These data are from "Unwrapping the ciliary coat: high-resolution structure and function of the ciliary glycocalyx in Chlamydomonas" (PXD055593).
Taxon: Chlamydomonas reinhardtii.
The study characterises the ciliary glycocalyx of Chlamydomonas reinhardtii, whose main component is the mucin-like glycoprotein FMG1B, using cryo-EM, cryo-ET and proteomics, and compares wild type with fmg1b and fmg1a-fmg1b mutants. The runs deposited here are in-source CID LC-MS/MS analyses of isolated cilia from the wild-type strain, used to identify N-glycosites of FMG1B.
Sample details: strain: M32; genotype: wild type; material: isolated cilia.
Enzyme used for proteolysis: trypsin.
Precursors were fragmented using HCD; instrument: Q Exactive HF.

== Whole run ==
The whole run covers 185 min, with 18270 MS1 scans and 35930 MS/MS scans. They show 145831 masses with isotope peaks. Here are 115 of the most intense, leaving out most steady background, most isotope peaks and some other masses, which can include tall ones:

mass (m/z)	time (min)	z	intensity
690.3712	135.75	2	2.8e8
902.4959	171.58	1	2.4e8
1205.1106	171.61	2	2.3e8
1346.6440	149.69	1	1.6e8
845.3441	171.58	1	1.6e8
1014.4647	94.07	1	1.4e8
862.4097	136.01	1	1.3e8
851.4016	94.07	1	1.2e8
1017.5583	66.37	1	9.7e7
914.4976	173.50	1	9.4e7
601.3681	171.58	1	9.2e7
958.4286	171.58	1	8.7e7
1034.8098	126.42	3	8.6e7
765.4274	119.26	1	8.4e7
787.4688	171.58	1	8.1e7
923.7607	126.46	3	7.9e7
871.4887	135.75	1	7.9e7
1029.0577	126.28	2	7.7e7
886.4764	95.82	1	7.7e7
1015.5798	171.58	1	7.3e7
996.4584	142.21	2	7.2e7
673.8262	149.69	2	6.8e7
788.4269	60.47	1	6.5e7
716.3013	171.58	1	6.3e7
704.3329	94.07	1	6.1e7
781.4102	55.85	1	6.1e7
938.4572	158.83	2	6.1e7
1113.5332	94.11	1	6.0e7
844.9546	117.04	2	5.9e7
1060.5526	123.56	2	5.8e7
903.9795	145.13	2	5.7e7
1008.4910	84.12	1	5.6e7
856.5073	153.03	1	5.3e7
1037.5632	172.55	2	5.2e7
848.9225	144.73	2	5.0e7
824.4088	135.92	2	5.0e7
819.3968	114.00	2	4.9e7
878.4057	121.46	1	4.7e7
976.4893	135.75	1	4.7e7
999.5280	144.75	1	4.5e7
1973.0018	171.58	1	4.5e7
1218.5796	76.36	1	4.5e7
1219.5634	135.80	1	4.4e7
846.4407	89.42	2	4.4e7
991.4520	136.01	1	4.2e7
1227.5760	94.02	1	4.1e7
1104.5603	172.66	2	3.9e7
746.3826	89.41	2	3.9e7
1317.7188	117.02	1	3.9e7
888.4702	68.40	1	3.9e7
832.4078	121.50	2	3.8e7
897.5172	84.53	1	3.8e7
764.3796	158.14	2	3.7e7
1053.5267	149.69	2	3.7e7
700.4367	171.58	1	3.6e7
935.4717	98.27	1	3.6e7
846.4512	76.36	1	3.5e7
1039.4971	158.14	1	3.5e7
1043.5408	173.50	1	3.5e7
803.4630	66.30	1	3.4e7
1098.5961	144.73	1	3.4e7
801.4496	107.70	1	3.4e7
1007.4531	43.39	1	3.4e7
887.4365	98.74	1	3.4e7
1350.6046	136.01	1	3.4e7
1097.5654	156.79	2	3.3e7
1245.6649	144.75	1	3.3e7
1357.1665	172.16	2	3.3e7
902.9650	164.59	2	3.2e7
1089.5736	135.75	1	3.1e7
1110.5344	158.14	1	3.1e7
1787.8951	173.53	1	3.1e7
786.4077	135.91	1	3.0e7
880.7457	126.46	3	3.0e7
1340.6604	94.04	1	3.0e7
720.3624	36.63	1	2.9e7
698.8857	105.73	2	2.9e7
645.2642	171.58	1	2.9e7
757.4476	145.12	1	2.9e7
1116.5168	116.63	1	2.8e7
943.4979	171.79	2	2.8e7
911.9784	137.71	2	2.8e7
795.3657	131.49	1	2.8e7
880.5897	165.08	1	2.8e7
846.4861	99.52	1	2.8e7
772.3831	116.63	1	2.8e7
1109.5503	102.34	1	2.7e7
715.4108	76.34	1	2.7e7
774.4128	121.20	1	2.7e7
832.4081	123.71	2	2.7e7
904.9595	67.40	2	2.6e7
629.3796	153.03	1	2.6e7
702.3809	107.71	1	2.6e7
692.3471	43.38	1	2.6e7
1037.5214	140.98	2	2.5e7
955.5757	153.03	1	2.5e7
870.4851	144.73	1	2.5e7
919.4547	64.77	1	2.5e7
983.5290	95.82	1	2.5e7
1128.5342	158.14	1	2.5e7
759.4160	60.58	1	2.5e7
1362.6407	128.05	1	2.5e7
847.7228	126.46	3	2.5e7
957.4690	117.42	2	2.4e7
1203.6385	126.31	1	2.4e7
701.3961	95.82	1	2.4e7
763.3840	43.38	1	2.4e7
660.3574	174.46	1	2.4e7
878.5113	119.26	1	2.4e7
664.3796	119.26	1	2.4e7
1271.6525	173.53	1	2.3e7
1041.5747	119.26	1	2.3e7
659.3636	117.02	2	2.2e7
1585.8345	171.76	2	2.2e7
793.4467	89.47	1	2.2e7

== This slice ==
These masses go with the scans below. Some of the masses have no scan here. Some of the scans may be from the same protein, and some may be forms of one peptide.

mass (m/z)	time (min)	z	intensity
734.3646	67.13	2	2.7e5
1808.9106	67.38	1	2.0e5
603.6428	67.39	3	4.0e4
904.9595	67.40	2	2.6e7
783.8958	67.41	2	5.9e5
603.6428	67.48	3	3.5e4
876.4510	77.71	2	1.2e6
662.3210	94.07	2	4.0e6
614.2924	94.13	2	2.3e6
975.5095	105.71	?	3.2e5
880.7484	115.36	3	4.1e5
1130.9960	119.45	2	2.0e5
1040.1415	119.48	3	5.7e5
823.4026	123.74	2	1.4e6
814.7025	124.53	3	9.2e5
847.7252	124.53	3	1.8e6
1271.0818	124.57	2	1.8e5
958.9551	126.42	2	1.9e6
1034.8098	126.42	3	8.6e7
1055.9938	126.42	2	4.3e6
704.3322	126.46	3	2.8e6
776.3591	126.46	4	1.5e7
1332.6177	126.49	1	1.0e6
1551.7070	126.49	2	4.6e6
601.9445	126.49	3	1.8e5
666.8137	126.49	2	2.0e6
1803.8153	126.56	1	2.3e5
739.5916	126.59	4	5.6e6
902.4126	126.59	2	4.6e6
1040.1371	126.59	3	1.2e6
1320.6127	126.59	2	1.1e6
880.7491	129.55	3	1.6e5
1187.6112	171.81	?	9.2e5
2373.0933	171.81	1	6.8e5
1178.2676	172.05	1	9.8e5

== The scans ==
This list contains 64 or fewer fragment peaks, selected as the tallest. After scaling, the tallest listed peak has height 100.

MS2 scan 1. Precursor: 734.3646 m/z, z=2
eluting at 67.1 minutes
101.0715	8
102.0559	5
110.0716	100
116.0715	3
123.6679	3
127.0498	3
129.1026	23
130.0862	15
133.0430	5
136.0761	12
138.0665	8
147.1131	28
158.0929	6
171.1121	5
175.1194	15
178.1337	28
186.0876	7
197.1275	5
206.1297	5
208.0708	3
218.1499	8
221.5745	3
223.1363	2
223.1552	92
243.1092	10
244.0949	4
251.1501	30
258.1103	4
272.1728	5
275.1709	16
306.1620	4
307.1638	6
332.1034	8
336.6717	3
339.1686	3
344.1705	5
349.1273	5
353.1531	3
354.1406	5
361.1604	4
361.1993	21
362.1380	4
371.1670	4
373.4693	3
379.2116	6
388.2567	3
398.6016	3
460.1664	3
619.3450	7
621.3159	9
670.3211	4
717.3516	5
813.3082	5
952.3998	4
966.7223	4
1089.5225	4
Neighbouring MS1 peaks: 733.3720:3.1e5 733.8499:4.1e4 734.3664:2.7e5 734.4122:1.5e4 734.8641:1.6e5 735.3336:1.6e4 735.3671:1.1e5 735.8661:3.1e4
Putative peptide: HIQGGQC(+57.02)GNQIGAK, almost certain
Source protein: Tubulin beta-1/beta-2 chain (TUBB1, P04690)
Fragment assignments: 110.0716 = imm H, 223.1552 = a2, 251.1501 = b2, 147.1131 = y1, 129.1026 = y1-H2O, 361.1993 = b3-H2O, 275.1709 = y3, 130.0862 = y1-NH3, 243.1092 = int NQ, 621.3159 = b6, 101.0715 = imm Q, 218.1499 = y2, 332.1034 = int C(+57.02)GN, 186.0876 = int QG, 379.2116 = b3, 158.0929 = int QG-CO, 171.1121 = int IG, 133.0430 = imm C(cam), 371.1670 = int QGGQ, 1089.5225 = y11, 952.3998 = b9, 388.2567 = y4

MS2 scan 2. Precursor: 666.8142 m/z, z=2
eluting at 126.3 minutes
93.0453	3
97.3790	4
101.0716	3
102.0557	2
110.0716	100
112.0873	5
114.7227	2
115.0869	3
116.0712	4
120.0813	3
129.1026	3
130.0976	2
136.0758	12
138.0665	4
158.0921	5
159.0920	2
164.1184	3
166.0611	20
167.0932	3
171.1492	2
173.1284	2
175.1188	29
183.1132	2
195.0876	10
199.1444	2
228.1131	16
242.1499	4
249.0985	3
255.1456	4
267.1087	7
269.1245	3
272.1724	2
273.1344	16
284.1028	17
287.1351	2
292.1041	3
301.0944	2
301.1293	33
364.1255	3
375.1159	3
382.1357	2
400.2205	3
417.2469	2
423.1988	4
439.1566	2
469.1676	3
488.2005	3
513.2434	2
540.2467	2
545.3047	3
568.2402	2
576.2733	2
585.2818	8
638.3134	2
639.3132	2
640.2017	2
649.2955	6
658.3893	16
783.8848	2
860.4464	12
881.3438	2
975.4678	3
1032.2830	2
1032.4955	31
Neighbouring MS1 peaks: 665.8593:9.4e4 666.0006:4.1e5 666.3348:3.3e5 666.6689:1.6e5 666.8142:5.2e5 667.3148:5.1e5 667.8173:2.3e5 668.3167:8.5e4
Putative peptide: YHGDSDLQLER, almost certain
Source protein: Tubulin beta-1/beta-2 chain (TUBB1, P04690)
Fragment assignments: 110.0716 = imm H, 301.1293 = b2, 1032.4955 = y9, 175.1188 = y1, 658.3893 = y5, 273.1344 = a2, 136.0758 = imm Y, 860.4464 = y7, 195.0876 = int HG, 585.2818 = y10^2, 112.0873 = imm R-NH3, 158.0921 = y1-NH3, 242.1499 = int LQ, 375.1159 = int GDSD, 167.0932 = int HG-CO, 101.0716 = imm Q, 975.4678 = y8, 400.2205 = y3-NH3, 545.3047 = y4, 417.2469 = y3, 576.2733 = y10-H2O^2, 287.1351 = y2-NH3, 102.0557 = imm E

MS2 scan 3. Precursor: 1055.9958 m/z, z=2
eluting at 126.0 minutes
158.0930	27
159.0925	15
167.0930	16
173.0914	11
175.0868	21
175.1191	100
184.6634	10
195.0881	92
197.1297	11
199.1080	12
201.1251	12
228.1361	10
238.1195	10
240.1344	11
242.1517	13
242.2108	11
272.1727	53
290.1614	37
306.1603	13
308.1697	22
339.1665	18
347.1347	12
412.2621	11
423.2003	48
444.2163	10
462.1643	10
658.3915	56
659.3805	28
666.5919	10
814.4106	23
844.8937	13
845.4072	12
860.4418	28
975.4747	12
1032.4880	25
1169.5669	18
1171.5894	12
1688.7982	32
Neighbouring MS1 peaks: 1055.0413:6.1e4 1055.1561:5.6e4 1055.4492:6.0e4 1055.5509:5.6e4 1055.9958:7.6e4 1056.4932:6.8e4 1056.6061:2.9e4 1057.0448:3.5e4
Relative to scan 2, the neutral mass is about 778.36 Da heavier. Recurring here: scan 2's y1, y5, y7, y8 and y9.
Putative peptide: HGIDPTGTYHGDSDLQLER, almost certain
Source protein: Tubulin beta-1/beta-2 chain (TUBB1, P04690)
Fragment assignments: 175.1191 = y1, 195.0881 = b2, 658.3915 = y5, 423.2003 = b4, 290.1614 = b3-H2O, 1688.7982 = y15, 860.4418 = y7, 158.0930 = y1-NH3, 1032.4880 = y9, 308.1697 = b3, 1169.5669 = y10, 167.0930 = a2, 242.1517 = int LQ, 844.8937 = y15^2, 199.1080 = int PT, 975.4747 = y8

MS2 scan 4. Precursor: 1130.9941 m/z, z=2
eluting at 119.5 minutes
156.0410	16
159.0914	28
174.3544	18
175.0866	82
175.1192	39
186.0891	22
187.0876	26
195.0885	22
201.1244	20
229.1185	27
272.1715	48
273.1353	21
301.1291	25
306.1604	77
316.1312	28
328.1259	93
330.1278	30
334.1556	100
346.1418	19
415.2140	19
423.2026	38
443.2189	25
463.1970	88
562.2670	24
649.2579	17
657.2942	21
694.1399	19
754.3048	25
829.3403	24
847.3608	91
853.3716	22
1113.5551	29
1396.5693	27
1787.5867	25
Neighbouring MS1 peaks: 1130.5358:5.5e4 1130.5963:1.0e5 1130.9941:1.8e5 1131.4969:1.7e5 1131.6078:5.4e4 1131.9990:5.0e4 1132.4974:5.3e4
Putative peptide: FWEVVSDEHGIDPTGTYHGD, highly likely
Source protein: Tubulin beta-1/beta-2 chain (TUBB1, P04690)
Fragment assignments: 334.1556 = b2, 328.1259 = y3, 847.3608 = y8, 463.1970 = b3, 306.1604 = a2, 423.2026 = int HGID, 159.0914 = imm W, 316.1312 = int WE, 229.1185 = int EV, 301.1291 = int YH, 562.2670 = b4, 195.0885 = int HG, 273.1353 = int YH-CO, 201.1244 = int EV-CO, 649.2579 = y6

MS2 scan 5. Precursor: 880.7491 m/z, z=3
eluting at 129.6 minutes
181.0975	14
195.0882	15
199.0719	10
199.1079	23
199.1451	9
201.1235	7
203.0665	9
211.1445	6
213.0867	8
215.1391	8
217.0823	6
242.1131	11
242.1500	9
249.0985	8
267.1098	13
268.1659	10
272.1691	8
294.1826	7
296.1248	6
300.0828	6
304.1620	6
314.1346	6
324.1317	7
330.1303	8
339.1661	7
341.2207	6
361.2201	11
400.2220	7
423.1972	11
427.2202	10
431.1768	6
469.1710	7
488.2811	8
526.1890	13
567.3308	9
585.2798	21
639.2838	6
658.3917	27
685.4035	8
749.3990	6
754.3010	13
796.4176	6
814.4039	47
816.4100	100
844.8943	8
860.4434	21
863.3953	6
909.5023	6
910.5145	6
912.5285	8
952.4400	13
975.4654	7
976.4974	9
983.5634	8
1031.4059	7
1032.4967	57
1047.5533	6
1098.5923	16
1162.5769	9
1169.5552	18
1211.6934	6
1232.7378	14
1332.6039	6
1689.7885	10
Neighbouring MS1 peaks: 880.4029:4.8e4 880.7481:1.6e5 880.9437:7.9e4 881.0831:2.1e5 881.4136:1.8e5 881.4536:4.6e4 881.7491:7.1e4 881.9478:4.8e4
Relative to scan 3, the neutral mass is about 529.25 Da heavier. Recurring here: that scan's y5, y7, y8, y9, y10 and y15^2. Shifted by that mass: that scan's b4 to 952.4400 (b9 here).
Putative peptide: VVSDEHGIDPTGTYHGDSDLQLER, highly likely
Source protein: Tubulin beta-1/beta-2 chain (TUBB1, P04690)
Fragment assignments: 1032.4967 = y9, 658.3917 = y5, 585.2798 = y10^2, 860.4434 = y7, 1169.5552 = y10, 952.4400 = b9, 423.1972 = int HGID, 427.2202 = int IDPT, 268.1659 = b3-H2O, 199.1451 = b2, 844.8943 = y15^2, 400.2220 = y3-NH3, 324.1317 = int EHG, 975.4654 = y8, 469.1710 = int SDEH, 296.1248 = int DPT-H2O, 431.1768 = int VSDE, 1332.6039 = y11, 304.1620 = y2, 314.1346 = int DPT

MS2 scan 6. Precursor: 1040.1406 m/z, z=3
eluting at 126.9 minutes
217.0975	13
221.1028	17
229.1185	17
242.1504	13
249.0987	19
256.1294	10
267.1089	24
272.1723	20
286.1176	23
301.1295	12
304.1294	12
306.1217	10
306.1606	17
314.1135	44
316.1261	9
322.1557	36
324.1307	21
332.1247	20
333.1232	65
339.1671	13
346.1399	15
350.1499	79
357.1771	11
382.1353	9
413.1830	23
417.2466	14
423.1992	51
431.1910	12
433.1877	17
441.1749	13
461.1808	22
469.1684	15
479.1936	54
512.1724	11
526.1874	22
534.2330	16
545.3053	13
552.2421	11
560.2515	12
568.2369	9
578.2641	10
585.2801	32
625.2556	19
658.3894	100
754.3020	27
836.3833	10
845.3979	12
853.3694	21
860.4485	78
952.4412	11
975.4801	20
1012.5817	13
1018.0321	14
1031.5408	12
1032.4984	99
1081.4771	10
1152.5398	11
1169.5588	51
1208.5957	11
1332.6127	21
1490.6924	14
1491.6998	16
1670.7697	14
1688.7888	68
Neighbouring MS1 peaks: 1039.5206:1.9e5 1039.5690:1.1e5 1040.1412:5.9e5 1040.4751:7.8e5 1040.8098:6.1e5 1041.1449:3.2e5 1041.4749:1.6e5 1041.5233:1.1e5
Compared with scan 5, the neutral mass is about 478.17 Da heavier. Recurring here: that scan's y5, y7, y8, y9, y10, y10^2 and y11.
Putative peptide: FW(+15.99)EVVSDEHGIDPTGTYHGDSDLQLER, more likely than not
Source protein: Tubulin beta-1/beta-2 chain (TUBB1, P04690), if the peptide is right
Fragment assignments: 658.3894 = y5, 1032.4984 = y9, 350.1499 = b2, 860.4485 = y7, 1688.7888 = y15, 479.1936 = b3, 423.1992 = int HGID, 1169.5588 = y10, 314.1135 = int W(+15.99)E-H2O, 322.1557 = a2, 585.2801 = y10^2, 267.1089 = int EH, 413.1830 = int W(+15.99)EV-H2O, 461.1808 = b3-H2O, 1332.6127 = y11, 324.1307 = int EHG, 332.1247 = int W(+15.99)E, 975.4801 = y8, 249.0987 = int EH-H2O, 229.1185 = int EV, 1491.6998 = y13 isotope, 469.1684 = int SDEH, 1490.6924 = y13, 417.2466 = y3, 1670.7697 = y15-H2O, 545.3053 = y4, 242.1504 = int LQ, 560.2515 = b4-H2O, 431.1910 = int W(+15.99)EV, 304.1294 = int W(+15.99)E-CO, 301.1295 = int YH, 1152.5398 = y10-NH3, 357.1771 = int DLQ, 836.3833 = y15-NH3^2, 306.1217 = int EHG-H2O, 256.1294 = int PTG, 578.2641 = b4, 382.1353 = int DEH

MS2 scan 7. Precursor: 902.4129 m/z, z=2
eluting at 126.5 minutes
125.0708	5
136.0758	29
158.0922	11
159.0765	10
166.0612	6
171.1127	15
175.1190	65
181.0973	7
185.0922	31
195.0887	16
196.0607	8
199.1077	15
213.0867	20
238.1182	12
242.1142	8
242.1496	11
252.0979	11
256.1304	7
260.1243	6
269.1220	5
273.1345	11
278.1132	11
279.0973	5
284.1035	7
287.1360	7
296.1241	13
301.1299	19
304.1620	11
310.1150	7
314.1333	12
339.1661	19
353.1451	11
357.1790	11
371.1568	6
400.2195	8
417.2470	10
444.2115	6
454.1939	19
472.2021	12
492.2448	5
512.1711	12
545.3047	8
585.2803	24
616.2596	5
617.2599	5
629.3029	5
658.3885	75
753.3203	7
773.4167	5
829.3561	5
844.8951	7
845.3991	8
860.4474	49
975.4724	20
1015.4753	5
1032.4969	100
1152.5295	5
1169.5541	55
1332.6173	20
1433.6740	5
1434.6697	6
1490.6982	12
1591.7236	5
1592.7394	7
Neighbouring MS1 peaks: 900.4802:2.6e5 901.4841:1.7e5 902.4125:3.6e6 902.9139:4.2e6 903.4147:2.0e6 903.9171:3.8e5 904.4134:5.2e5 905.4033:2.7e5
Against scan 3, the neutral mass is about 307.17 Da lighter. Recurring here: that scan's y1, y5, y7, y8, y9, y10 and y15^2.
Putative peptide: DPTGTYHGDSDLQLER, almost certain
Source protein: Tubulin beta-1/beta-2 chain (TUBB1, P04690)
Fragment assignments: 1032.4969 = y9, 658.3885 = y5, 175.1190 = y1, 1169.5541 = y10, 860.4474 = y7, 185.0922 = a2, 136.0758 = imm Y, 585.2803 = y10^2, 975.4724 = y8, 1332.6173 = y11, 213.0867 = b2, 301.1299 = int YH, 454.1939 = b5-H2O, 195.0887 = int HG, 199.1077 = int PT, 171.1127 = int PT-CO, 296.1241 = b3-H2O, 314.1333 = b3, 238.1182 = int PTG-H2O, 1490.6982 = y13, 472.2021 = b5, 242.1496 = int LQ, 158.0922 = y1-NH3, 353.1451 = b4-H2O, 357.1790 = int DLQ, 304.1620 = y2, 273.1345 = int YH-CO, 159.0765 = int TG, 417.2470 = y3, 545.3047 = y4, 400.2195 = y3-NH3, 845.3991 = y15^2 isotope, 242.1142 = int TGT-H2O, 310.1150 = int HGD, 181.0973 = int PT-H2O, 844.8951 = y15^2, 287.1360 = y2-NH3, 256.1304 = int PTG, 1592.7394 = y14 isotope, 444.2115 = a5, 371.1568 = b4, 260.1243 = int TGT, 1434.6697 = y12 isotope, 1015.4753 = y9-NH3, 1433.6740 = y12, 1152.5295 = y10-NH3, 773.4167 = y6, 829.3561 = b8, 617.2599 = b6-H2O, 1591.7236 = y14

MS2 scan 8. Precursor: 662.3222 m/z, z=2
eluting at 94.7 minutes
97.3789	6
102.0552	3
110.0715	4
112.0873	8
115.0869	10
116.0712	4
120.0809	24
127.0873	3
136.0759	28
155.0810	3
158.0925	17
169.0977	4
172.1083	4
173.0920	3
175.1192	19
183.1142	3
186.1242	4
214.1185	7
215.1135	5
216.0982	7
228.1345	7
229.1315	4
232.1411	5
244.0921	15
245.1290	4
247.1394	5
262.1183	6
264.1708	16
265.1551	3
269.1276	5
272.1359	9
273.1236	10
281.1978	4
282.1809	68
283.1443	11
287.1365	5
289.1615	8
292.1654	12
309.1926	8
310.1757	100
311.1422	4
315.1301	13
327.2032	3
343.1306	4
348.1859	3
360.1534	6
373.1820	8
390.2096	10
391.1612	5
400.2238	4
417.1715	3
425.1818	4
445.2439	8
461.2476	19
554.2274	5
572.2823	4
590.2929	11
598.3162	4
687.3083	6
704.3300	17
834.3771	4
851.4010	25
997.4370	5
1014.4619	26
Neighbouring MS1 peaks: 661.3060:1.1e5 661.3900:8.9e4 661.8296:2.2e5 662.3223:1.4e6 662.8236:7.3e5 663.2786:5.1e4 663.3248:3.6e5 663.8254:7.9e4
Putative peptide: IN(-17.03)VYFNEATGGR, about even
Source protein: Tubulin beta-1/beta-2 chain (TUBB1, P04690), if the peptide is right
Fragment assignments: 310.1757 = b3, 282.1809 = a3, 136.0759 = imm Y, 1014.4619 = y9, 851.4010 = y8, 120.0809 = imm F, 461.2476 = y5, 175.1192 = y1, 158.0925 = y1-NH3, 704.3300 = y7, 244.0921 = int NE, 315.1301 = int NEA, 292.1654 = b3-H2O, 590.2929 = y6, 390.2096 = y4, 272.1359 = y3-NH3, 112.0873 = imm R-NH3, 373.1820 = y4-NH3, 289.1615 = y3, 216.0982 = int TGG, 687.3083 = y7-NH3, 262.1183 = int FN, 360.1534 = int N(-17.03)VY, 391.1612 = int FNE, 232.1411 = y2, 215.1135 = y2-NH3, 997.4370 = y9-NH3, 287.1365 = y6-NH3^2, 554.2274 = int YFNE, 572.2823 = y6-H2O, 425.1818 = int YFN, 834.3771 = y8-NH3, 102.0552 = imm E, 183.1142 = a2, 173.0920 = int AT, 155.0810 = int AT-H2O

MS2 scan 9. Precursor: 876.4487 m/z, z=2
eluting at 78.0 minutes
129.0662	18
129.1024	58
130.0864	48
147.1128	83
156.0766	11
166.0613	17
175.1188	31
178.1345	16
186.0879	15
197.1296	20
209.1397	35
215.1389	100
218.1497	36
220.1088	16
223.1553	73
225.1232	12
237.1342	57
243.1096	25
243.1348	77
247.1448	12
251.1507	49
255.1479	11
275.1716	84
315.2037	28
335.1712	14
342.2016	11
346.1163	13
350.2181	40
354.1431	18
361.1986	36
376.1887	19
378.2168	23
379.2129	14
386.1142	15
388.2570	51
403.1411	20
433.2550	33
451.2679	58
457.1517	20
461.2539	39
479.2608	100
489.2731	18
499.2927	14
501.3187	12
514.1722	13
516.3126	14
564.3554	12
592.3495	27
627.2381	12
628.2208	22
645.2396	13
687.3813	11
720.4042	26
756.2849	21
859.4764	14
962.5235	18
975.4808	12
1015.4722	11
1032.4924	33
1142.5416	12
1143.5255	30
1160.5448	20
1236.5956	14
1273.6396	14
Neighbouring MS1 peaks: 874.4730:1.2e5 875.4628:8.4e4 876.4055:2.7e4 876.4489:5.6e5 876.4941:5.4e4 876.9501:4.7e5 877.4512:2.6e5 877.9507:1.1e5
Compared with scan 1, the neutral mass is about 284.17 Da heavier. Shared peaks include scan 1's y1, y2, y3 and y4. Moved by the same mass: scan 1's b9 to 1236.5956 (b12 here).
Putative peptide: EIVHIQGGQCGNQIGAK, almost certain
Source protein: Tubulin beta-1/beta-2 chain (TUBB1, P04690)
Fragment assignments: 479.2608 = b4, 215.1389 = a2, 275.1716 = y3, 147.1128 = y1, 243.1348 = b2, 223.1553 = int HI-CO, 129.1024 = y1-H2O, 451.2679 = a4, 237.1342 = int VH, 388.2570 = y4, 251.1507 = int HI, 130.0864 = y1-NH3, 350.2181 = int IVH, 461.2539 = b4-H2O, 218.1497 = y2, 209.1397 = int VH-CO, 1032.4924 = y11, 1143.5255 = y12-NH3, 592.3495 = b5, 720.4042 = b6, 243.1096 = int NQ, 403.1411 = int QCGN, 1160.5448 = y12, 962.5235 = b9, 129.0662 = int GA, 186.0879 = int QG, 379.2129 = int HIQ, 516.3126 = y5, 499.2927 = y5-NH3, 1236.5956 = b12, 1273.6396 = y13, 346.1163 = int GGQC, 564.3554 = a5, 225.1232 = b2-H2O, 975.4808 = y10, 687.3813 = y7, 1015.4722 = y11-NH3, 342.2016 = b3

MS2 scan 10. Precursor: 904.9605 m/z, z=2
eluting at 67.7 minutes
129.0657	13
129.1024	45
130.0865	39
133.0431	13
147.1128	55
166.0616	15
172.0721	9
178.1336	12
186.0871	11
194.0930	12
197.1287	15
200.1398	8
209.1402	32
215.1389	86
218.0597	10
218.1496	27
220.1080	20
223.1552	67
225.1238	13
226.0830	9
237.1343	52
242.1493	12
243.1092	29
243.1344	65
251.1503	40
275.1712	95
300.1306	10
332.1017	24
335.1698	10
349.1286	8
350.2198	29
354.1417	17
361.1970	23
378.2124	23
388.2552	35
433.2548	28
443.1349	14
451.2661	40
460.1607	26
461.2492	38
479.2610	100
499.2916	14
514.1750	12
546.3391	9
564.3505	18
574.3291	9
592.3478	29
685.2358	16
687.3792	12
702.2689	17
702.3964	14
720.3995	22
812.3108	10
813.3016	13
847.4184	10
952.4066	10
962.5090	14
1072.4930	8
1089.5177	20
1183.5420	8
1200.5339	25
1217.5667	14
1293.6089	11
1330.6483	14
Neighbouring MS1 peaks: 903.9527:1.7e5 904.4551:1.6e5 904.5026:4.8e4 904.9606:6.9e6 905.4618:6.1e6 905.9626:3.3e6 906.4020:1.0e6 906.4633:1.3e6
Relative to scan 9, the neutral mass is about 57.02 Da heavier. The peaks in common include scan 9's b5, b6, b9, y1, y2, y3, y4 and y7. Shifted by that mass: that scan's b12 to 1293.6089, y11 to 1089.5177, y12 to 1217.5667, y13 to 1330.6483.
Putative peptide: EIVHIQGGQC(+57.02)GNQIGAK, almost certain
Source protein: Tubulin beta-1/beta-2 chain (TUBB1, P04690)
Fragment assignments: 479.2610 = b4, 275.1712 = y3, 215.1389 = a2, 223.1552 = int HI-CO, 243.1344 = b2, 147.1128 = y1, 237.1343 = int VH, 129.1024 = y1-H2O, 251.1503 = int HI, 451.2661 = a4, 130.0865 = y1-NH3, 461.2492 = b4-H2O, 388.2552 = y4, 209.1402 = int VH-CO, 592.3478 = b5, 350.2198 = int IVH, 243.1092 = int NQ, 218.1496 = y2, 460.1607 = int QC(+57.02)GN, 1200.5339 = y12-NH3, 332.1017 = int C(+57.02)GN, 720.3995 = b6, 1089.5177 = y11, 564.3505 = a5, 1217.5667 = y12, 1330.6483 = y13, 702.3964 = b6-H2O, 499.2916 = y5-NH3, 962.5090 = b9, 129.0657 = int GA, 133.0431 = imm C(cam), 225.1238 = b2-H2O, 242.1493 = int IQ, 687.3792 = y7, 1293.6089 = b12, 186.0871 = int QG, 218.0597 = int C(+57.02)G, 847.4184 = y8, 300.1306 = int GNQ, 574.3291 = b5-H2O, 172.0721 = int GN, 1072.4930 = y11-NH3, 200.1398 = y2-H2O

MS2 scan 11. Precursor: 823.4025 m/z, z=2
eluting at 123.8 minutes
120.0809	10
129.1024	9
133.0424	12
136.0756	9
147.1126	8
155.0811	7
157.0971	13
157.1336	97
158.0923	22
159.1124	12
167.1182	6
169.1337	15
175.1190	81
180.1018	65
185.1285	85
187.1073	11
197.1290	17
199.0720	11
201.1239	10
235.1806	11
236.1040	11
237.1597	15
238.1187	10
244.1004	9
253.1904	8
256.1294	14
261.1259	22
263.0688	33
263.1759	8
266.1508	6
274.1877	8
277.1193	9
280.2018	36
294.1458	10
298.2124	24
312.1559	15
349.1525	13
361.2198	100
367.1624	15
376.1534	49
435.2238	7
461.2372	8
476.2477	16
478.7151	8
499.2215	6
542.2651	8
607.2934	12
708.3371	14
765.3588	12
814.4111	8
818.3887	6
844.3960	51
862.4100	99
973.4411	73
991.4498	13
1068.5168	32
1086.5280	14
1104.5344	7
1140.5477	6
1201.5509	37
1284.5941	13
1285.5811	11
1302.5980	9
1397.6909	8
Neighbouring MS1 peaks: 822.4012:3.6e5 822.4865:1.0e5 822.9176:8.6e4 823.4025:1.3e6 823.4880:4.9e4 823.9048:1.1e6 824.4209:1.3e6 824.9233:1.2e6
Putative peptide: AILM(+15.99)D(-18.01)LEPGTMDSVR, about even; AILM(+15.99)DLE(-18.01)PGTMDSVR, less likely
Source protein: Tubulin beta-1/beta-2 chain (TUBB1, P04690)
Fragment assignments (best match): 361.2198 = y3, 862.4100 = y8, 157.1336 = a2, 185.1285 = b2, 175.1190 = y1, 973.4411 = y9-H2O, 844.3960 = y8-H2O, 1201.5509 = y11, 280.2018 = b3-H2O, 298.2124 = b3, 158.0923 = y1-NH3, 261.1259 = int LM(+15.99), 476.2477 = y4, 708.3371 = y6, 256.1294 = int PGT, 1086.5280 = y10-H2O, 1284.5941 = y12-CH4SO, 991.4498 = y9, 607.2934 = y5, 765.3588 = y7, 159.1124 = int SV-CO, 1285.5811 = b12, 187.1073 = int SV, 238.1187 = int PGT-H2O, 274.1877 = y2, 542.2651 = b5, 155.0811 = int PG, 1104.5344 = y10, 167.1182 = b2-H2O

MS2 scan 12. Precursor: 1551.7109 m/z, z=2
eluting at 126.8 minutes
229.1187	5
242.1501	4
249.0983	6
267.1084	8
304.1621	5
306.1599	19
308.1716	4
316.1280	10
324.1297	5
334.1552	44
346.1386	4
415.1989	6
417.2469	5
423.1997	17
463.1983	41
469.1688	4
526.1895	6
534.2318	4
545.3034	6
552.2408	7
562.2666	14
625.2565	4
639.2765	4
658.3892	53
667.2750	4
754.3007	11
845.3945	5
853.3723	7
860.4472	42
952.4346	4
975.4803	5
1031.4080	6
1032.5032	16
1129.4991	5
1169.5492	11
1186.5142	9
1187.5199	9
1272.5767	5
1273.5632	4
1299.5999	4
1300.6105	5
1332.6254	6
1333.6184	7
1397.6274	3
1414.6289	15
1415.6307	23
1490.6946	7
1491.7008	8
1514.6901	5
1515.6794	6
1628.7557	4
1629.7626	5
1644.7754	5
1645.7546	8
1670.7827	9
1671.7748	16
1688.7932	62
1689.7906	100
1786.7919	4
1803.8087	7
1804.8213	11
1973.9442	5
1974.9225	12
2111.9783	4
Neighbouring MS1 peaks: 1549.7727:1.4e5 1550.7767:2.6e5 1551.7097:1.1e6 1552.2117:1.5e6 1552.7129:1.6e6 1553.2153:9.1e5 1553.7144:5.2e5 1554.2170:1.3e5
Relative to scan 5, the neutral mass is about 462.18 Da heavier. The peaks in common include scan 5's y2, y5, y7, y8, y9, y10 and y11. Shifted by that mass: scan 5's b9 to 1414.6289 (b12 here).
Putative peptide: FWEVVSDEHGIDPTGTYHGDSDLQLER, almost certain
Source protein: Tubulin beta-1/beta-2 chain (TUBB1, P04690)
Fragment assignments: 1689.7906 = y15 isotope, 1688.7932 = y15, 658.3892 = y5, 334.1552 = b2, 860.4472 = y7, 463.1983 = b3, 1415.6307 = b12 isotope, 306.1599 = a2, 423.1997 = int HGID, 1032.5032 = y9, 1671.7748 = y15-NH3, 1414.6289 = b12, 562.2666 = b4, 1169.5492 = y10, 1804.8213 = y16 isotope, 316.1280 = int WE, 1187.5199 = b10 isotope, 1670.7827 = y15-H2O, 1186.5142 = b10, 1491.7008 = y13 isotope, 267.1084 = int EH, 1803.8087 = y16, 1333.6184 = y11 isotope, 1490.6946 = y13, 545.3034 = y4, 415.1989 = int WEV, 1332.6254 = y11, 249.0983 = int EH-H2O, 1973.9442 = y18, 417.2469 = y3, 304.1621 = y2, 845.3945 = b7-H2O, 229.1187 = int EV, 1300.6105 = b11 isotope, 1129.4991 = b9, 324.1297 = int EHG, 975.4803 = y8, 469.1688 = int SDEH, 242.1501 = int LQ, 308.1716 = int HGI, 1299.5999 = b11, 1786.7919 = y16-NH3

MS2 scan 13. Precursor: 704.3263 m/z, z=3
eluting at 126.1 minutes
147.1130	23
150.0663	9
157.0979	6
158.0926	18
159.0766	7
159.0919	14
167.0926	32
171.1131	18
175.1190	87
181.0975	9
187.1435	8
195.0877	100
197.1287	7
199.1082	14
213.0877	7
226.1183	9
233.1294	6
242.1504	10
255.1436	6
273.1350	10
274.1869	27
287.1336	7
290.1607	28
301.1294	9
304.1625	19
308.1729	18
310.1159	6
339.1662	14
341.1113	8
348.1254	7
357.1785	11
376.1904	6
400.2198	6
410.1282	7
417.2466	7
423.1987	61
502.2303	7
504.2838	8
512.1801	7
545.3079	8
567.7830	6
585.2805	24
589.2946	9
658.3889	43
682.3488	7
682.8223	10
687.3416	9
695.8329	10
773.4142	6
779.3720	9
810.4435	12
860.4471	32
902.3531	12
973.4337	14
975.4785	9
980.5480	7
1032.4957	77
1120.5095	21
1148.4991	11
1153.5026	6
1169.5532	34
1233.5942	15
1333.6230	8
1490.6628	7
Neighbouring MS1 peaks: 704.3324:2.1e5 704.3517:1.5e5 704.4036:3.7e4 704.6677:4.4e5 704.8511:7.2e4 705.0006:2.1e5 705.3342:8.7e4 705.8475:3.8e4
Same neutral mass as scan 3, at another charge and at about the same time. Recurring here: that scan's b3, b4, y1, y5, y7, y8, y9 and y10.
Putative peptide: HGIDPTGTYHGDSDLQLER, highly likely
Source protein: Tubulin beta-1/beta-2 chain (TUBB1, P04690)
Fragment assignments: 195.0877 = b2, 175.1190 = y1, 1032.4957 = y9, 423.1987 = b4, 658.3889 = y5, 1169.5532 = y10, 860.4471 = y7, 167.0926 = a2, 290.1607 = b3-H2O, 585.2805 = y10^2, 304.1625 = y2, 171.1131 = int GI, 308.1729 = b3, 158.0926 = y1-NH3, 199.1082 = int PT, 357.1785 = int DLQ, 242.1504 = int LQ, 273.1350 = int YH-CO, 975.4785 = y8, 779.3720 = b8, 301.1294 = int YH, 181.0975 = int PT-H2O, 545.3079 = y4, 159.0766 = int TG, 417.2466 = y3, 213.0877 = int DP, 287.1336 = y2-NH3, 773.4142 = y6, 400.2198 = y3-NH3, 310.1159 = int HGD

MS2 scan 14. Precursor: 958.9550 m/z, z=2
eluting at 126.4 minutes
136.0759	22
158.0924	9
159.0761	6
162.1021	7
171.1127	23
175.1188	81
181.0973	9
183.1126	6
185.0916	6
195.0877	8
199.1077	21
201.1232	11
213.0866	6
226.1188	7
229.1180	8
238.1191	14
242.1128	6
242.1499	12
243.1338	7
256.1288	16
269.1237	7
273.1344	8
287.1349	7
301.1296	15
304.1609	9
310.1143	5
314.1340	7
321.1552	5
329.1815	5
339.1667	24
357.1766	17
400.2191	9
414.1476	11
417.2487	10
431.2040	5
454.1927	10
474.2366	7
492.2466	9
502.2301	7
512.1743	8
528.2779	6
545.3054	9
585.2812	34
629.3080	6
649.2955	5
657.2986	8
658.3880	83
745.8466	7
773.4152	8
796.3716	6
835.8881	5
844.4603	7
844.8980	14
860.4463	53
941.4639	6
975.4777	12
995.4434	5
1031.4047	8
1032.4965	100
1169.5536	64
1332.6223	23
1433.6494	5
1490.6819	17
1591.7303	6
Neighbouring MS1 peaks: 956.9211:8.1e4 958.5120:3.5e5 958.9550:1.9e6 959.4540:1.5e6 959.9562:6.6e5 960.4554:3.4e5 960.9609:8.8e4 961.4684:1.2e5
Relative to scan 7, this peptide measures about 113.08 Da heavier. Shared peaks include scan 7's y7, y8, y9, y10, y11, y13, y14 and y15^2. Moved by the same mass: scan 7's b5 to 585.2812 (b6 here).
Putative peptide: IDPTGTYHGDSDLQLER, almost certain
Source protein: Tubulin beta-1/beta-2 chain (TUBB1, P04690)
Fragment assignments: 1032.4965 = y9, 658.3880 = y5, 175.1188 = y1, 1169.5536 = y10, 860.4463 = y7, 585.2812 = b6, 1332.6223 = y11, 171.1127 = int PT-CO, 136.0759 = imm Y, 199.1077 = int PT, 357.1766 = int DLQ, 1490.6819 = y13, 256.1288 = int PTG, 301.1296 = int YH, 238.1191 = int PTG-H2O, 844.8980 = y15^2, 242.1499 = int LQ, 975.4777 = y8, 201.1232 = a2, 417.2487 = y3, 181.0973 = int PT-H2O, 400.2191 = y3-NH3, 158.0924 = y1-NH3, 545.3054 = y4, 304.1609 = y2, 195.0877 = int HG, 657.2986 = int PTGTYH, 273.1344 = int YH-CO, 229.1180 = b2, 773.4152 = y6, 287.1349 = y2-NH3, 243.1338 = int LE, 745.8466 = y13^2, 314.1340 = int DPT, 1591.7303 = y14, 213.0866 = int DP, 528.2779 = y4-NH3, 185.0916 = int DP-CO, 159.0761 = int TG, 796.3716 = y14^2, 310.1143 = int HGD, 835.8881 = y15-H2O^2

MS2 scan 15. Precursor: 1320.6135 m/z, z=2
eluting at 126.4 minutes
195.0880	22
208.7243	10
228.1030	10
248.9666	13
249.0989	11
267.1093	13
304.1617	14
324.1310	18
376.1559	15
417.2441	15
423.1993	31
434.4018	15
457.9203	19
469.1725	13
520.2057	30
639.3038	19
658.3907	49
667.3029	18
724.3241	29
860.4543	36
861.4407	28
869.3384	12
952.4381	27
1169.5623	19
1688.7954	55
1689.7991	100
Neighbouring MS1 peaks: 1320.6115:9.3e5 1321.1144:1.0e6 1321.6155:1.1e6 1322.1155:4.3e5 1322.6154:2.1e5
The same neutral mass as scan 5, at another charge, but 3 min earlier. Recurring here: that scan's b9, y2, y5, y7 and y10.
Putative peptide: VVSDEHGIDPTGTYHGDSDLQLER, highly likely
Source protein: Tubulin beta-1/beta-2 chain (TUBB1, P04690)
Fragment assignments: 1689.7991 = y15 isotope, 1688.7954 = y15, 658.3907 = y5, 860.4543 = y7, 423.1993 = int HGID, 724.3241 = b7, 952.4381 = b9, 195.0880 = int HG, 1169.5623 = y10, 324.1310 = int EHG, 667.3029 = b6, 417.2441 = y3, 304.1617 = y2, 267.1093 = int EH, 249.0989 = int EH-H2O

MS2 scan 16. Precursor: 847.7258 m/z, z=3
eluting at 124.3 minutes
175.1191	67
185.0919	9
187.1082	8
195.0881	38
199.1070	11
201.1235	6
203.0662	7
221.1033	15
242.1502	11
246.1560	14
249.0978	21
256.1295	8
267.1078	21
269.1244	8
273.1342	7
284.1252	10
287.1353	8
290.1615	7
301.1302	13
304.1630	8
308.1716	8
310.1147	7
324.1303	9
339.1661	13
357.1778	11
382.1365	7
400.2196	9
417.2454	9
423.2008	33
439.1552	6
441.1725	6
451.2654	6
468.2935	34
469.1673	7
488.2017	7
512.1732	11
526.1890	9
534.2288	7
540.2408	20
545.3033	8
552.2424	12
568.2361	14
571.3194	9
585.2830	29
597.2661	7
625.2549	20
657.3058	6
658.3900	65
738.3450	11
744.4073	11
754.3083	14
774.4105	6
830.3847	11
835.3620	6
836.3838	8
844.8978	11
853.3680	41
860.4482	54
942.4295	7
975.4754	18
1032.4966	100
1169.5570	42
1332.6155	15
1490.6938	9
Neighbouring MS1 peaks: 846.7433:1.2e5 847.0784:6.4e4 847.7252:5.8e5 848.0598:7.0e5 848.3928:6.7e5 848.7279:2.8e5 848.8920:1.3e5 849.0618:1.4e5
Against scan 15, the neutral mass is about 99.06 Da lighter. Recurring here: that scan's y2, y3, y5, y7 and y10. Moved by the same mass: scan 15's b6 to 568.2361 (b5 here), b7 to 625.2549 (b6 here), b9 to 853.3680 (b8 here).
Putative peptide: VSDEHGIDPTGTYHGDSDLQLER, almost certain
Source protein: Tubulin beta-1/beta-2 chain (TUBB1, P04690)
Fragment assignments: 1032.4966 = y9, 175.1191 = y1, 658.3900 = y5, 860.4482 = y7, 1169.5570 = y10, 853.3680 = b8, 195.0881 = int HG, 423.2008 = int HGID, 585.2830 = y10^2, 267.1078 = int EH, 249.0978 = int EH-H2O, 625.2549 = b6, 540.2408 = a5, 975.4754 = y8, 1332.6155 = y11, 568.2361 = b5, 301.1302 = int YH, 199.1070 = int PT, 242.1502 = int LQ, 738.3450 = b7, 357.1778 = int DLQ, 844.8978 = y15^2, 284.1252 = b3-H2O, 417.2454 = y3, 400.2196 = y3-NH3, 1490.6938 = y13, 324.1303 = int EHG, 304.1630 = y2, 308.1716 = int HGI, 287.1353 = y2-NH3, 187.1082 = b2, 836.3838 = y15-NH3^2, 545.3033 = y4, 256.1295 = int PTG, 597.2661 = a6, 203.0662 = int SD, 310.1147 = int HGD, 469.1673 = int SDEH, 382.1365 = int DEH, 273.1342 = int YH-CO, 835.3620 = b8-H2O, 439.1552 = int DEHG

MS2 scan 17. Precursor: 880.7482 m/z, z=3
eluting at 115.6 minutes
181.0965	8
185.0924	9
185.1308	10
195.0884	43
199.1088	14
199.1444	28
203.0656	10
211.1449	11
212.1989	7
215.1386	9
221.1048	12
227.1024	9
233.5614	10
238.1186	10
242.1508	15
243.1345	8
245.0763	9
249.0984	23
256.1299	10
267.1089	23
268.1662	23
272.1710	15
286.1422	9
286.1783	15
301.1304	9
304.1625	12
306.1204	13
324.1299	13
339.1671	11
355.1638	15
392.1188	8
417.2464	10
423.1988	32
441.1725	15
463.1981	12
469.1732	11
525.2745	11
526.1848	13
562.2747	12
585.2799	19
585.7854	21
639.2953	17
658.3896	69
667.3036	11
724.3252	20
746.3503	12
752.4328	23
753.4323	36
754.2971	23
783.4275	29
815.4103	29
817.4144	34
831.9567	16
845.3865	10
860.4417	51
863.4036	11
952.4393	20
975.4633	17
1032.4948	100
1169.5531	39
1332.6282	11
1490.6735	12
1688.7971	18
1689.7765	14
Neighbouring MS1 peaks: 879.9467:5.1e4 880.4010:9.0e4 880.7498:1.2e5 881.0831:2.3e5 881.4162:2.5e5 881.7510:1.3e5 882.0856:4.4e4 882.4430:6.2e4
Same precursor as scan 5, but 14 min earlier. Shared peaks include scan 5's y2, y5, y7, y8, y9, y10, y10^2 and y11.
Putative peptide: VVSDEHGIDPTGTYHGDSDLQLER, almost certain
Source protein: Tubulin beta-1/beta-2 chain (TUBB1, P04690)
Fragment assignments: 1032.4948 = y9, 658.3896 = y5, 860.4417 = y7, 1169.5531 = y10, 423.1988 = int HGID, 199.1444 = b2, 268.1662 = b3-H2O, 585.7854 = y10^2 isotope, 952.4393 = b9, 724.3252 = b7, 585.2799 = y10^2, 1688.7971 = y15, 975.4633 = y8, 286.1783 = b3, 324.1299 = int EHG, 306.1204 = int EHG-H2O, 304.1625 = y2, 1490.6735 = y13, 667.3036 = b6, 1332.6282 = y11, 417.2464 = y3, 256.1299 = int PTG, 238.1186 = int PTG-H2O, 286.1422 = int GID

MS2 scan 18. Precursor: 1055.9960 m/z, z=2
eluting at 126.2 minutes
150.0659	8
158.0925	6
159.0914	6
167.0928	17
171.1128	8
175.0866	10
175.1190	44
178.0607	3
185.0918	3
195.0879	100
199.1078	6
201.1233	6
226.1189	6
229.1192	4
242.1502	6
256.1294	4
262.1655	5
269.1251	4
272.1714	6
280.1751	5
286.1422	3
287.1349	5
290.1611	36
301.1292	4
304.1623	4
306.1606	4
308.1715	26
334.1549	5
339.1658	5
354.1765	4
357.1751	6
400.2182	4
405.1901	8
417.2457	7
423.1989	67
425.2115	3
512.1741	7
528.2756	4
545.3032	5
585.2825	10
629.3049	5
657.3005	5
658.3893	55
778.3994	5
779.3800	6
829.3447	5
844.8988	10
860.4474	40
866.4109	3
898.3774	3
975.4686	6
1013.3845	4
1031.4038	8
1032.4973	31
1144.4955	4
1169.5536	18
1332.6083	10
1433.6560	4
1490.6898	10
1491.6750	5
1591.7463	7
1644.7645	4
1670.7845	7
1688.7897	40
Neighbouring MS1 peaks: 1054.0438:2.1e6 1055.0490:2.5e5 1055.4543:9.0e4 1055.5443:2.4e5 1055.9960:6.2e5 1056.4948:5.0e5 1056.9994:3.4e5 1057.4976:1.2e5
Same precursor as scan 3 and at about the same time. Shared peaks include that scan's y1, y5, y7, y8, y9, y10, y15 and y15^2.
Putative peptide: HGIDPTGTYHGDSDLQLER, almost certain
Source protein: Tubulin beta-1/beta-2 chain (TUBB1, P04690)
Fragment assignments: 195.0879 = b2, 423.1989 = b4, 658.3893 = y5, 175.1190 = y1, 1688.7897 = y15, 860.4474 = y7, 290.1611 = b3-H2O, 1032.4973 = y9, 308.1715 = b3, 1169.5536 = y10, 167.0928 = a2, 585.2825 = y10^2, 1490.6898 = y13, 844.8988 = y15^2, 1332.6083 = y11, 171.1128 = int GI, 405.1901 = b4-H2O, 1670.7845 = y15-H2O, 417.2457 = y3, 1591.7463 = y14, 242.1502 = int LQ, 201.1233 = int ID-CO, 158.0925 = y1-NH3, 975.4686 = y8, 199.1078 = int PT, 357.1751 = int DLQ, 280.1751 = a3, 657.3005 = int PTGTYH, 545.3032 = y4, 287.1349 = y2-NH3, 256.1294 = int PTG, 229.1192 = int ID, 1433.6560 = y12, 301.1292 = int YH, 400.2182 = y3-NH3, 528.2756 = y4-NH3, 304.1623 = y2, 286.1422 = int GID

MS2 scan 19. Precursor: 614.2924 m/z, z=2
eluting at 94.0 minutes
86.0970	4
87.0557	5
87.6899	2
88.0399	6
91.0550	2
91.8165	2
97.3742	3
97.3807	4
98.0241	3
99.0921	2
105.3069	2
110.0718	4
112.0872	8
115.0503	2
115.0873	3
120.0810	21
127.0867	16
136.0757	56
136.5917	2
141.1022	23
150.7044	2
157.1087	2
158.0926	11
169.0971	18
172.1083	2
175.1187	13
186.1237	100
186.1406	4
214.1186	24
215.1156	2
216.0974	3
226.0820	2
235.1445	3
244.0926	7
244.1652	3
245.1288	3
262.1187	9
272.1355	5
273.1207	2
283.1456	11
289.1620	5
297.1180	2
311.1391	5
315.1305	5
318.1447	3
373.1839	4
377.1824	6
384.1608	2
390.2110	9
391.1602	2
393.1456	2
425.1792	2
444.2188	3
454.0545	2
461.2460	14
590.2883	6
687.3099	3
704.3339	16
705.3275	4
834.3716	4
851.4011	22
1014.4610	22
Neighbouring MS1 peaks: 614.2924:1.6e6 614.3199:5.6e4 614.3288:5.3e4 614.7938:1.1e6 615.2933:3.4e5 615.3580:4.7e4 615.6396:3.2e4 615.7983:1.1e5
Putative peptide: NVYFNEATGGR, almost certain
Source protein: Tubulin beta-1/beta-2 chain (TUBB1, P04690)
Fragment assignments: 186.1237 = a2, 136.0757 = imm Y, 214.1186 = b2, 851.4011 = y8, 1014.4610 = y9, 120.0810 = imm F, 704.3339 = y7, 461.2460 = y5, 175.1187 = y1, 283.1456 = int YF-CO, 158.0926 = y1-NH3, 262.1187 = int FN, 390.2110 = y4, 112.0872 = imm R-NH3, 244.0926 = int NE, 590.2883 = y6, 377.1824 = b3, 315.1305 = int NEA, 272.1355 = y3-NH3, 87.0557 = a1, 289.1620 = y3, 311.1391 = int YF, 373.1839 = y4-NH3, 834.3716 = y8-NH3, 216.0974 = int TGG, 687.3099 = y7-NH3, 444.2188 = y5-NH3, 297.1180 = int NEA-H2O, 425.1792 = int YFN, 226.0820 = int NE-H2O, 115.0503 = int GG, 391.1602 = int FNE, 157.1087 = y1-H2O, 215.1156 = y2-NH3

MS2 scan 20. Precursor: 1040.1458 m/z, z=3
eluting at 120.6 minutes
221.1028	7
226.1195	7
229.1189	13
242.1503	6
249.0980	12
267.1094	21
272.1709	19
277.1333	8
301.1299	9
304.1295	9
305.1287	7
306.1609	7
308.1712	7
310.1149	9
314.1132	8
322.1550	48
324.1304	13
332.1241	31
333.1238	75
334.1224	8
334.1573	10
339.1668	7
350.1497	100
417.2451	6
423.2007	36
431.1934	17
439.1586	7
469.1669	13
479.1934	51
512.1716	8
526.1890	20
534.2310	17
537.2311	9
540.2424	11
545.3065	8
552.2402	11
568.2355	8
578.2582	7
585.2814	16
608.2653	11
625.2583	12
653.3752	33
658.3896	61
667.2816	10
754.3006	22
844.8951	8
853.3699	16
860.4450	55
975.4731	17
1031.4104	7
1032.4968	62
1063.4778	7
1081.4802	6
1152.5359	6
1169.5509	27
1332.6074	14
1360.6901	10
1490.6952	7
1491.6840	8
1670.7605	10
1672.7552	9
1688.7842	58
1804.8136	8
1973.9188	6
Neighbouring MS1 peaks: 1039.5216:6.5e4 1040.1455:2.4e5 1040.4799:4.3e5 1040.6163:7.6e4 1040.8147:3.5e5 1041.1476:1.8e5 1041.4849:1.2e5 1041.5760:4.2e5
Relative to scan 12, the neutral mass is about 16.01 Da heavier. The peaks in common include that scan's y7, y8, y9, y10, y11, y13, y15 and y18.
Putative peptide: FW(+15.99)EVVSDEHGIDPTGTYHGDSDLQLER, more likely than not
Source protein: Tubulin beta-1/beta-2 chain (TUBB1, P04690), if the peptide is right
Fragment assignments: 350.1497 = b2, 1032.4968 = y9, 658.3896 = y5, 1688.7842 = y15, 860.4450 = y7, 479.1934 = b3, 322.1550 = a2, 423.2007 = int HGID, 332.1241 = int W(+15.99)E, 1169.5509 = y10, 267.1094 = int EH, 975.4731 = y8, 431.1934 = int W(+15.99)EV, 585.2814 = y10^2, 1332.6074 = y11, 469.1669 = int SDEH, 324.1304 = int EHG, 229.1189 = int EV, 249.0980 = int EH-H2O, 1670.7605 = y15-H2O, 304.1295 = int W(+15.99)E-CO, 301.1299 = int YH, 310.1149 = int HGD, 844.8951 = y15^2, 314.1132 = int W(+15.99)E-H2O, 545.3065 = y4, 578.2582 = b4, 1063.4778 = b19-H2O^2, 439.1586 = int DEHG, 1490.6952 = y13, 308.1712 = int HGI, 417.2451 = y3, 242.1503 = int LQ, 1973.9188 = y18, 1152.5359 = y10-NH3

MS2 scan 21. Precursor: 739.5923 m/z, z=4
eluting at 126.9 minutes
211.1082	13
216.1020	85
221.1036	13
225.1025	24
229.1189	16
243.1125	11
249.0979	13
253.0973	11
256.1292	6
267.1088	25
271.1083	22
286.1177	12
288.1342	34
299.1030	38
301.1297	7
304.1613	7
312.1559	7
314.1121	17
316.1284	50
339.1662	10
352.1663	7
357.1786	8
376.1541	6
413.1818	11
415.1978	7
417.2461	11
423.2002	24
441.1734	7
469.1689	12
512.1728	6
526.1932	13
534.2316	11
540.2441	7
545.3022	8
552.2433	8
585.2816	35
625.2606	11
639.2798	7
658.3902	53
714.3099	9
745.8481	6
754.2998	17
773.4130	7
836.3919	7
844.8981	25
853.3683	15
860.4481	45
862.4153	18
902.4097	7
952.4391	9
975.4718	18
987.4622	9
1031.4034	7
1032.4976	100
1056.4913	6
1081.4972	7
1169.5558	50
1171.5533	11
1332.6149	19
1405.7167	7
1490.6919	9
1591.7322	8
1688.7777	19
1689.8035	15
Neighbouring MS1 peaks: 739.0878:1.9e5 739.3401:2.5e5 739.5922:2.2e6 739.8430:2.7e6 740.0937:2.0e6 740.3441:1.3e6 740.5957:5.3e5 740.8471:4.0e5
Compared with scan 12, this peptide measures about 147.07 Da lighter. Recurring here: scan 12's y5, y7, y8, y9, y10, y11, y13 and y15. Moved by the same mass: scan 12's b3 to 316.1284 (b2 here), b4 to 415.1978 (b3 here).
Putative peptide: WEVVSDEHGIDPTGTYHGDSDLQLER, almost certain
Source protein: Tubulin beta-1/beta-2 chain (TUBB1, P04690)
Fragment assignments: 1032.4976 = y9, 658.3902 = y5, 316.1284 = b2, 1169.5558 = y10, 860.4481 = y7, 585.2816 = y10^2, 288.1342 = a2, 844.8981 = y15^2, 267.1088 = int EH, 423.2002 = int HGID, 1332.6149 = y11, 1688.7777 = y15, 975.4718 = y8, 229.1189 = int EV, 249.0979 = int EH-H2O, 211.1082 = int EV-H2O, 469.1689 = int SDEH, 417.2461 = y3, 987.4622 = y18^2, 1490.6919 = y13, 1591.7322 = y14, 357.1786 = int DLQ, 545.3022 = y4, 301.1297 = int YH, 902.4097 = y16^2, 304.1613 = y2, 836.3919 = y15-NH3^2, 415.1978 = b3, 773.4130 = y6, 745.8481 = y13^2, 256.1292 = int PTG

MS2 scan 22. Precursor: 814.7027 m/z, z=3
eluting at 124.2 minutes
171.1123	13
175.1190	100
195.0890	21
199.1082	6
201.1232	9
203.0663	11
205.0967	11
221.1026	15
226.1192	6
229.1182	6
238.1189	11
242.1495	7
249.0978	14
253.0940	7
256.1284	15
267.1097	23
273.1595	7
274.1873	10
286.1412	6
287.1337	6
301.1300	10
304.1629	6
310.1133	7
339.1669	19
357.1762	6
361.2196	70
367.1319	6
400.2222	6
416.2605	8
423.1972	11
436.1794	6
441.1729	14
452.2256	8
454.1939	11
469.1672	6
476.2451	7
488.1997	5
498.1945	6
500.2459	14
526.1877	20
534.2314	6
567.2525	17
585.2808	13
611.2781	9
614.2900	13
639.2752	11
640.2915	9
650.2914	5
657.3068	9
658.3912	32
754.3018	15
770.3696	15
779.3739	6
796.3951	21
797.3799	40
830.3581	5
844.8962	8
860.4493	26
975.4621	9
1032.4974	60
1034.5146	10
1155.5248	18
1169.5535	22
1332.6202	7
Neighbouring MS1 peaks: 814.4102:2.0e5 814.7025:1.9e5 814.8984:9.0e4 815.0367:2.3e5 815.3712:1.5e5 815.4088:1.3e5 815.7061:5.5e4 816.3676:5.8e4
Against scan 16, this peptide measures about 99.07 Da lighter. The two peak together, so the shorter may have broken off the longer in the ion source. Recurring here: that scan's y5, y7, y8, y9, y10, y10^2, y11 and y15^2. Shifted by that mass: that scan's b5 to 469.1672 (b4 here), b6 to 526.1877 (b5 here), b7 to 639.2752 (b6 here), b8 to 754.3018 (b7 here).
Putative peptide: SDEHGIDPTGTYHGDSDLQLER, almost certain
Source protein: Tubulin beta-1/beta-2 chain (TUBB1, P04690)
Fragment assignments: 175.1190 = y1, 1032.4974 = y9, 658.3912 = y5, 860.4493 = y7, 1169.5535 = y10, 526.1877 = b5, 754.3018 = b7, 256.1284 = int PTG, 441.1729 = a4, 585.2808 = y10^2, 423.1972 = int HGID, 639.2752 = b6, 203.0663 = b2, 238.1189 = int PTG-H2O, 611.2781 = a6, 975.4621 = y8, 844.8962 = y15^2, 310.1133 = int HGD, 1332.6202 = y11, 273.1595 = y4^2, 357.1762 = int DLQ, 287.1337 = y2-NH3, 400.2222 = y3-NH3, 469.1672 = b4, 286.1412 = int GID, 304.1629 = y2, 498.1945 = a5

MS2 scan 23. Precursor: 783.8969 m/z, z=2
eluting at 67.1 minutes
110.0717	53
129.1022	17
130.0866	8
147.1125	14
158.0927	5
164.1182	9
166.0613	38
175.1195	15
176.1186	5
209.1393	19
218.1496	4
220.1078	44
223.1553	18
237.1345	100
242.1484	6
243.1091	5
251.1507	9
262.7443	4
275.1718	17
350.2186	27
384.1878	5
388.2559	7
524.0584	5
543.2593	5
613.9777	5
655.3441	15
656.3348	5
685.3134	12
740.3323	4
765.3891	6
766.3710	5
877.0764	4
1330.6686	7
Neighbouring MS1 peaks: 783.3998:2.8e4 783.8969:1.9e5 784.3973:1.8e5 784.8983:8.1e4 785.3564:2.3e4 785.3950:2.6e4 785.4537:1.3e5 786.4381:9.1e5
Compared with scan 1, the neutral mass is about 99.06 Da heavier. Shared peaks include scan 1's y1, y2, y3 and y4. Shifted by that mass: scan 1's b2 to 350.2186 (b3 here).
Putative peptide: VHIQGGQC(+57.02)GNQIGAK, highly likely
Source protein: Tubulin beta-1/beta-2 chain (TUBB1, P04690)
Fragment assignments: 237.1345 = b2, 110.0717 = imm H, 350.2186 = b3, 209.1393 = a2, 223.1553 = int HI-CO, 275.1718 = y3, 129.1022 = y1-H2O, 147.1125 = y1, 251.1507 = int HI, 130.0866 = y1-NH3, 388.2559 = y4, 242.1484 = int IQ, 243.1091 = int NQ, 218.1496 = y2

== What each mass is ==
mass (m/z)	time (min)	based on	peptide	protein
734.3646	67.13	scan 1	HIQGGQC(+57.02)GNQIGAK	TUBB1
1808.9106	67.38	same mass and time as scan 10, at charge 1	EIVHIQGGQC(+57.02)GNQIGAK	TUBB1
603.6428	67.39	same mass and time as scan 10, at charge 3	EIVHIQGGQC(+57.02)GNQIGAK	TUBB1
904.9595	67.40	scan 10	EIVHIQGGQC(+57.02)GNQIGAK	TUBB1
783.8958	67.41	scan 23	VHIQGGQC(+57.02)GNQIGAK	TUBB1
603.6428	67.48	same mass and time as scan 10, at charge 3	EIVHIQGGQC(+57.02)GNQIGAK	TUBB1
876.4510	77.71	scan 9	EIVHIQGGQCGNQIGAK	TUBB1
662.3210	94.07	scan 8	IN(-17.03)VYFNEATGGR (only a guess)	TUBB1, if the peptide is right
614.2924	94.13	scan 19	NVYFNEATGGR	TUBB1
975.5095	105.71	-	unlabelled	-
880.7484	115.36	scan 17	VVSDEHGIDPTGTYHGDSDLQLER	TUBB1
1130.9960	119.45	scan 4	FWEVVSDEHGIDPTGTYHGD	TUBB1
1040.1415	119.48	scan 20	FW(+15.99)EVVSDEHGIDPTGTYHGDSDLQLER (uncertain)	TUBB1, if the peptide is right
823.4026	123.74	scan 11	AILM(+15.99)D(-18.01)LEPGTMDSVR (site uncertain)	TUBB1
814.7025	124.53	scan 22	SDEHGIDPTGTYHGDSDLQLER	TUBB1
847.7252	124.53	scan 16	VSDEHGIDPTGTYHGDSDLQLER	TUBB1
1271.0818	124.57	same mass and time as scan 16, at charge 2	VSDEHGIDPTGTYHGDSDLQLER	TUBB1
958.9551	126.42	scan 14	IDPTGTYHGDSDLQLER	TUBB1
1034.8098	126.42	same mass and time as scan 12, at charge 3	FWEVVSDEHGIDPTGTYHGDSDLQLER	TUBB1
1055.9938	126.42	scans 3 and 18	HGIDPTGTYHGDSDLQLER	TUBB1
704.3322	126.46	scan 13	HGIDPTGTYHGDSDLQLER	TUBB1
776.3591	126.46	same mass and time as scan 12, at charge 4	FWEVVSDEHGIDPTGTYHGDSDLQLER	TUBB1
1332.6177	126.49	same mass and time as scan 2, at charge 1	YHGDSDLQLER	TUBB1
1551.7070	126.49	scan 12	FWEVVSDEHGIDPTGTYHGDSDLQLER	TUBB1
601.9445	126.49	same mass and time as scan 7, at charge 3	DPTGTYHGDSDLQLER	TUBB1
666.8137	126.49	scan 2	YHGDSDLQLER	TUBB1
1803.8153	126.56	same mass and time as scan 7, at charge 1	DPTGTYHGDSDLQLER	TUBB1
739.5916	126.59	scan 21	WEVVSDEHGIDPTGTYHGDSDLQLER	TUBB1
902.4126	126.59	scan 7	DPTGTYHGDSDLQLER	TUBB1
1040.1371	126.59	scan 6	FW(+15.99)EVVSDEHGIDPTGTYHGDSDLQLER (uncertain)	TUBB1, if the peptide is right
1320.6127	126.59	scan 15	VVSDEHGIDPTGTYHGDSDLQLER	TUBB1
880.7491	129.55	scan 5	VVSDEHGIDPTGTYHGDSDLQLER	TUBB1
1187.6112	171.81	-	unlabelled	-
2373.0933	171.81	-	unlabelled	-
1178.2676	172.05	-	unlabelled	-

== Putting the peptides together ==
- Scans 1, 2, 3, 4, 5, 7, 9, 10, 11, 12, 13, 14, 15, 16, 17, 18, 19, 21, 22 and 23: 15 peptides of Tubulin beta-1/beta-2 chain (TUBB1, P04690). These scans cover residues 3-46, 48-58 and 63-77 of its 443 residues. Scans 6, 8 and 20 may belong here too.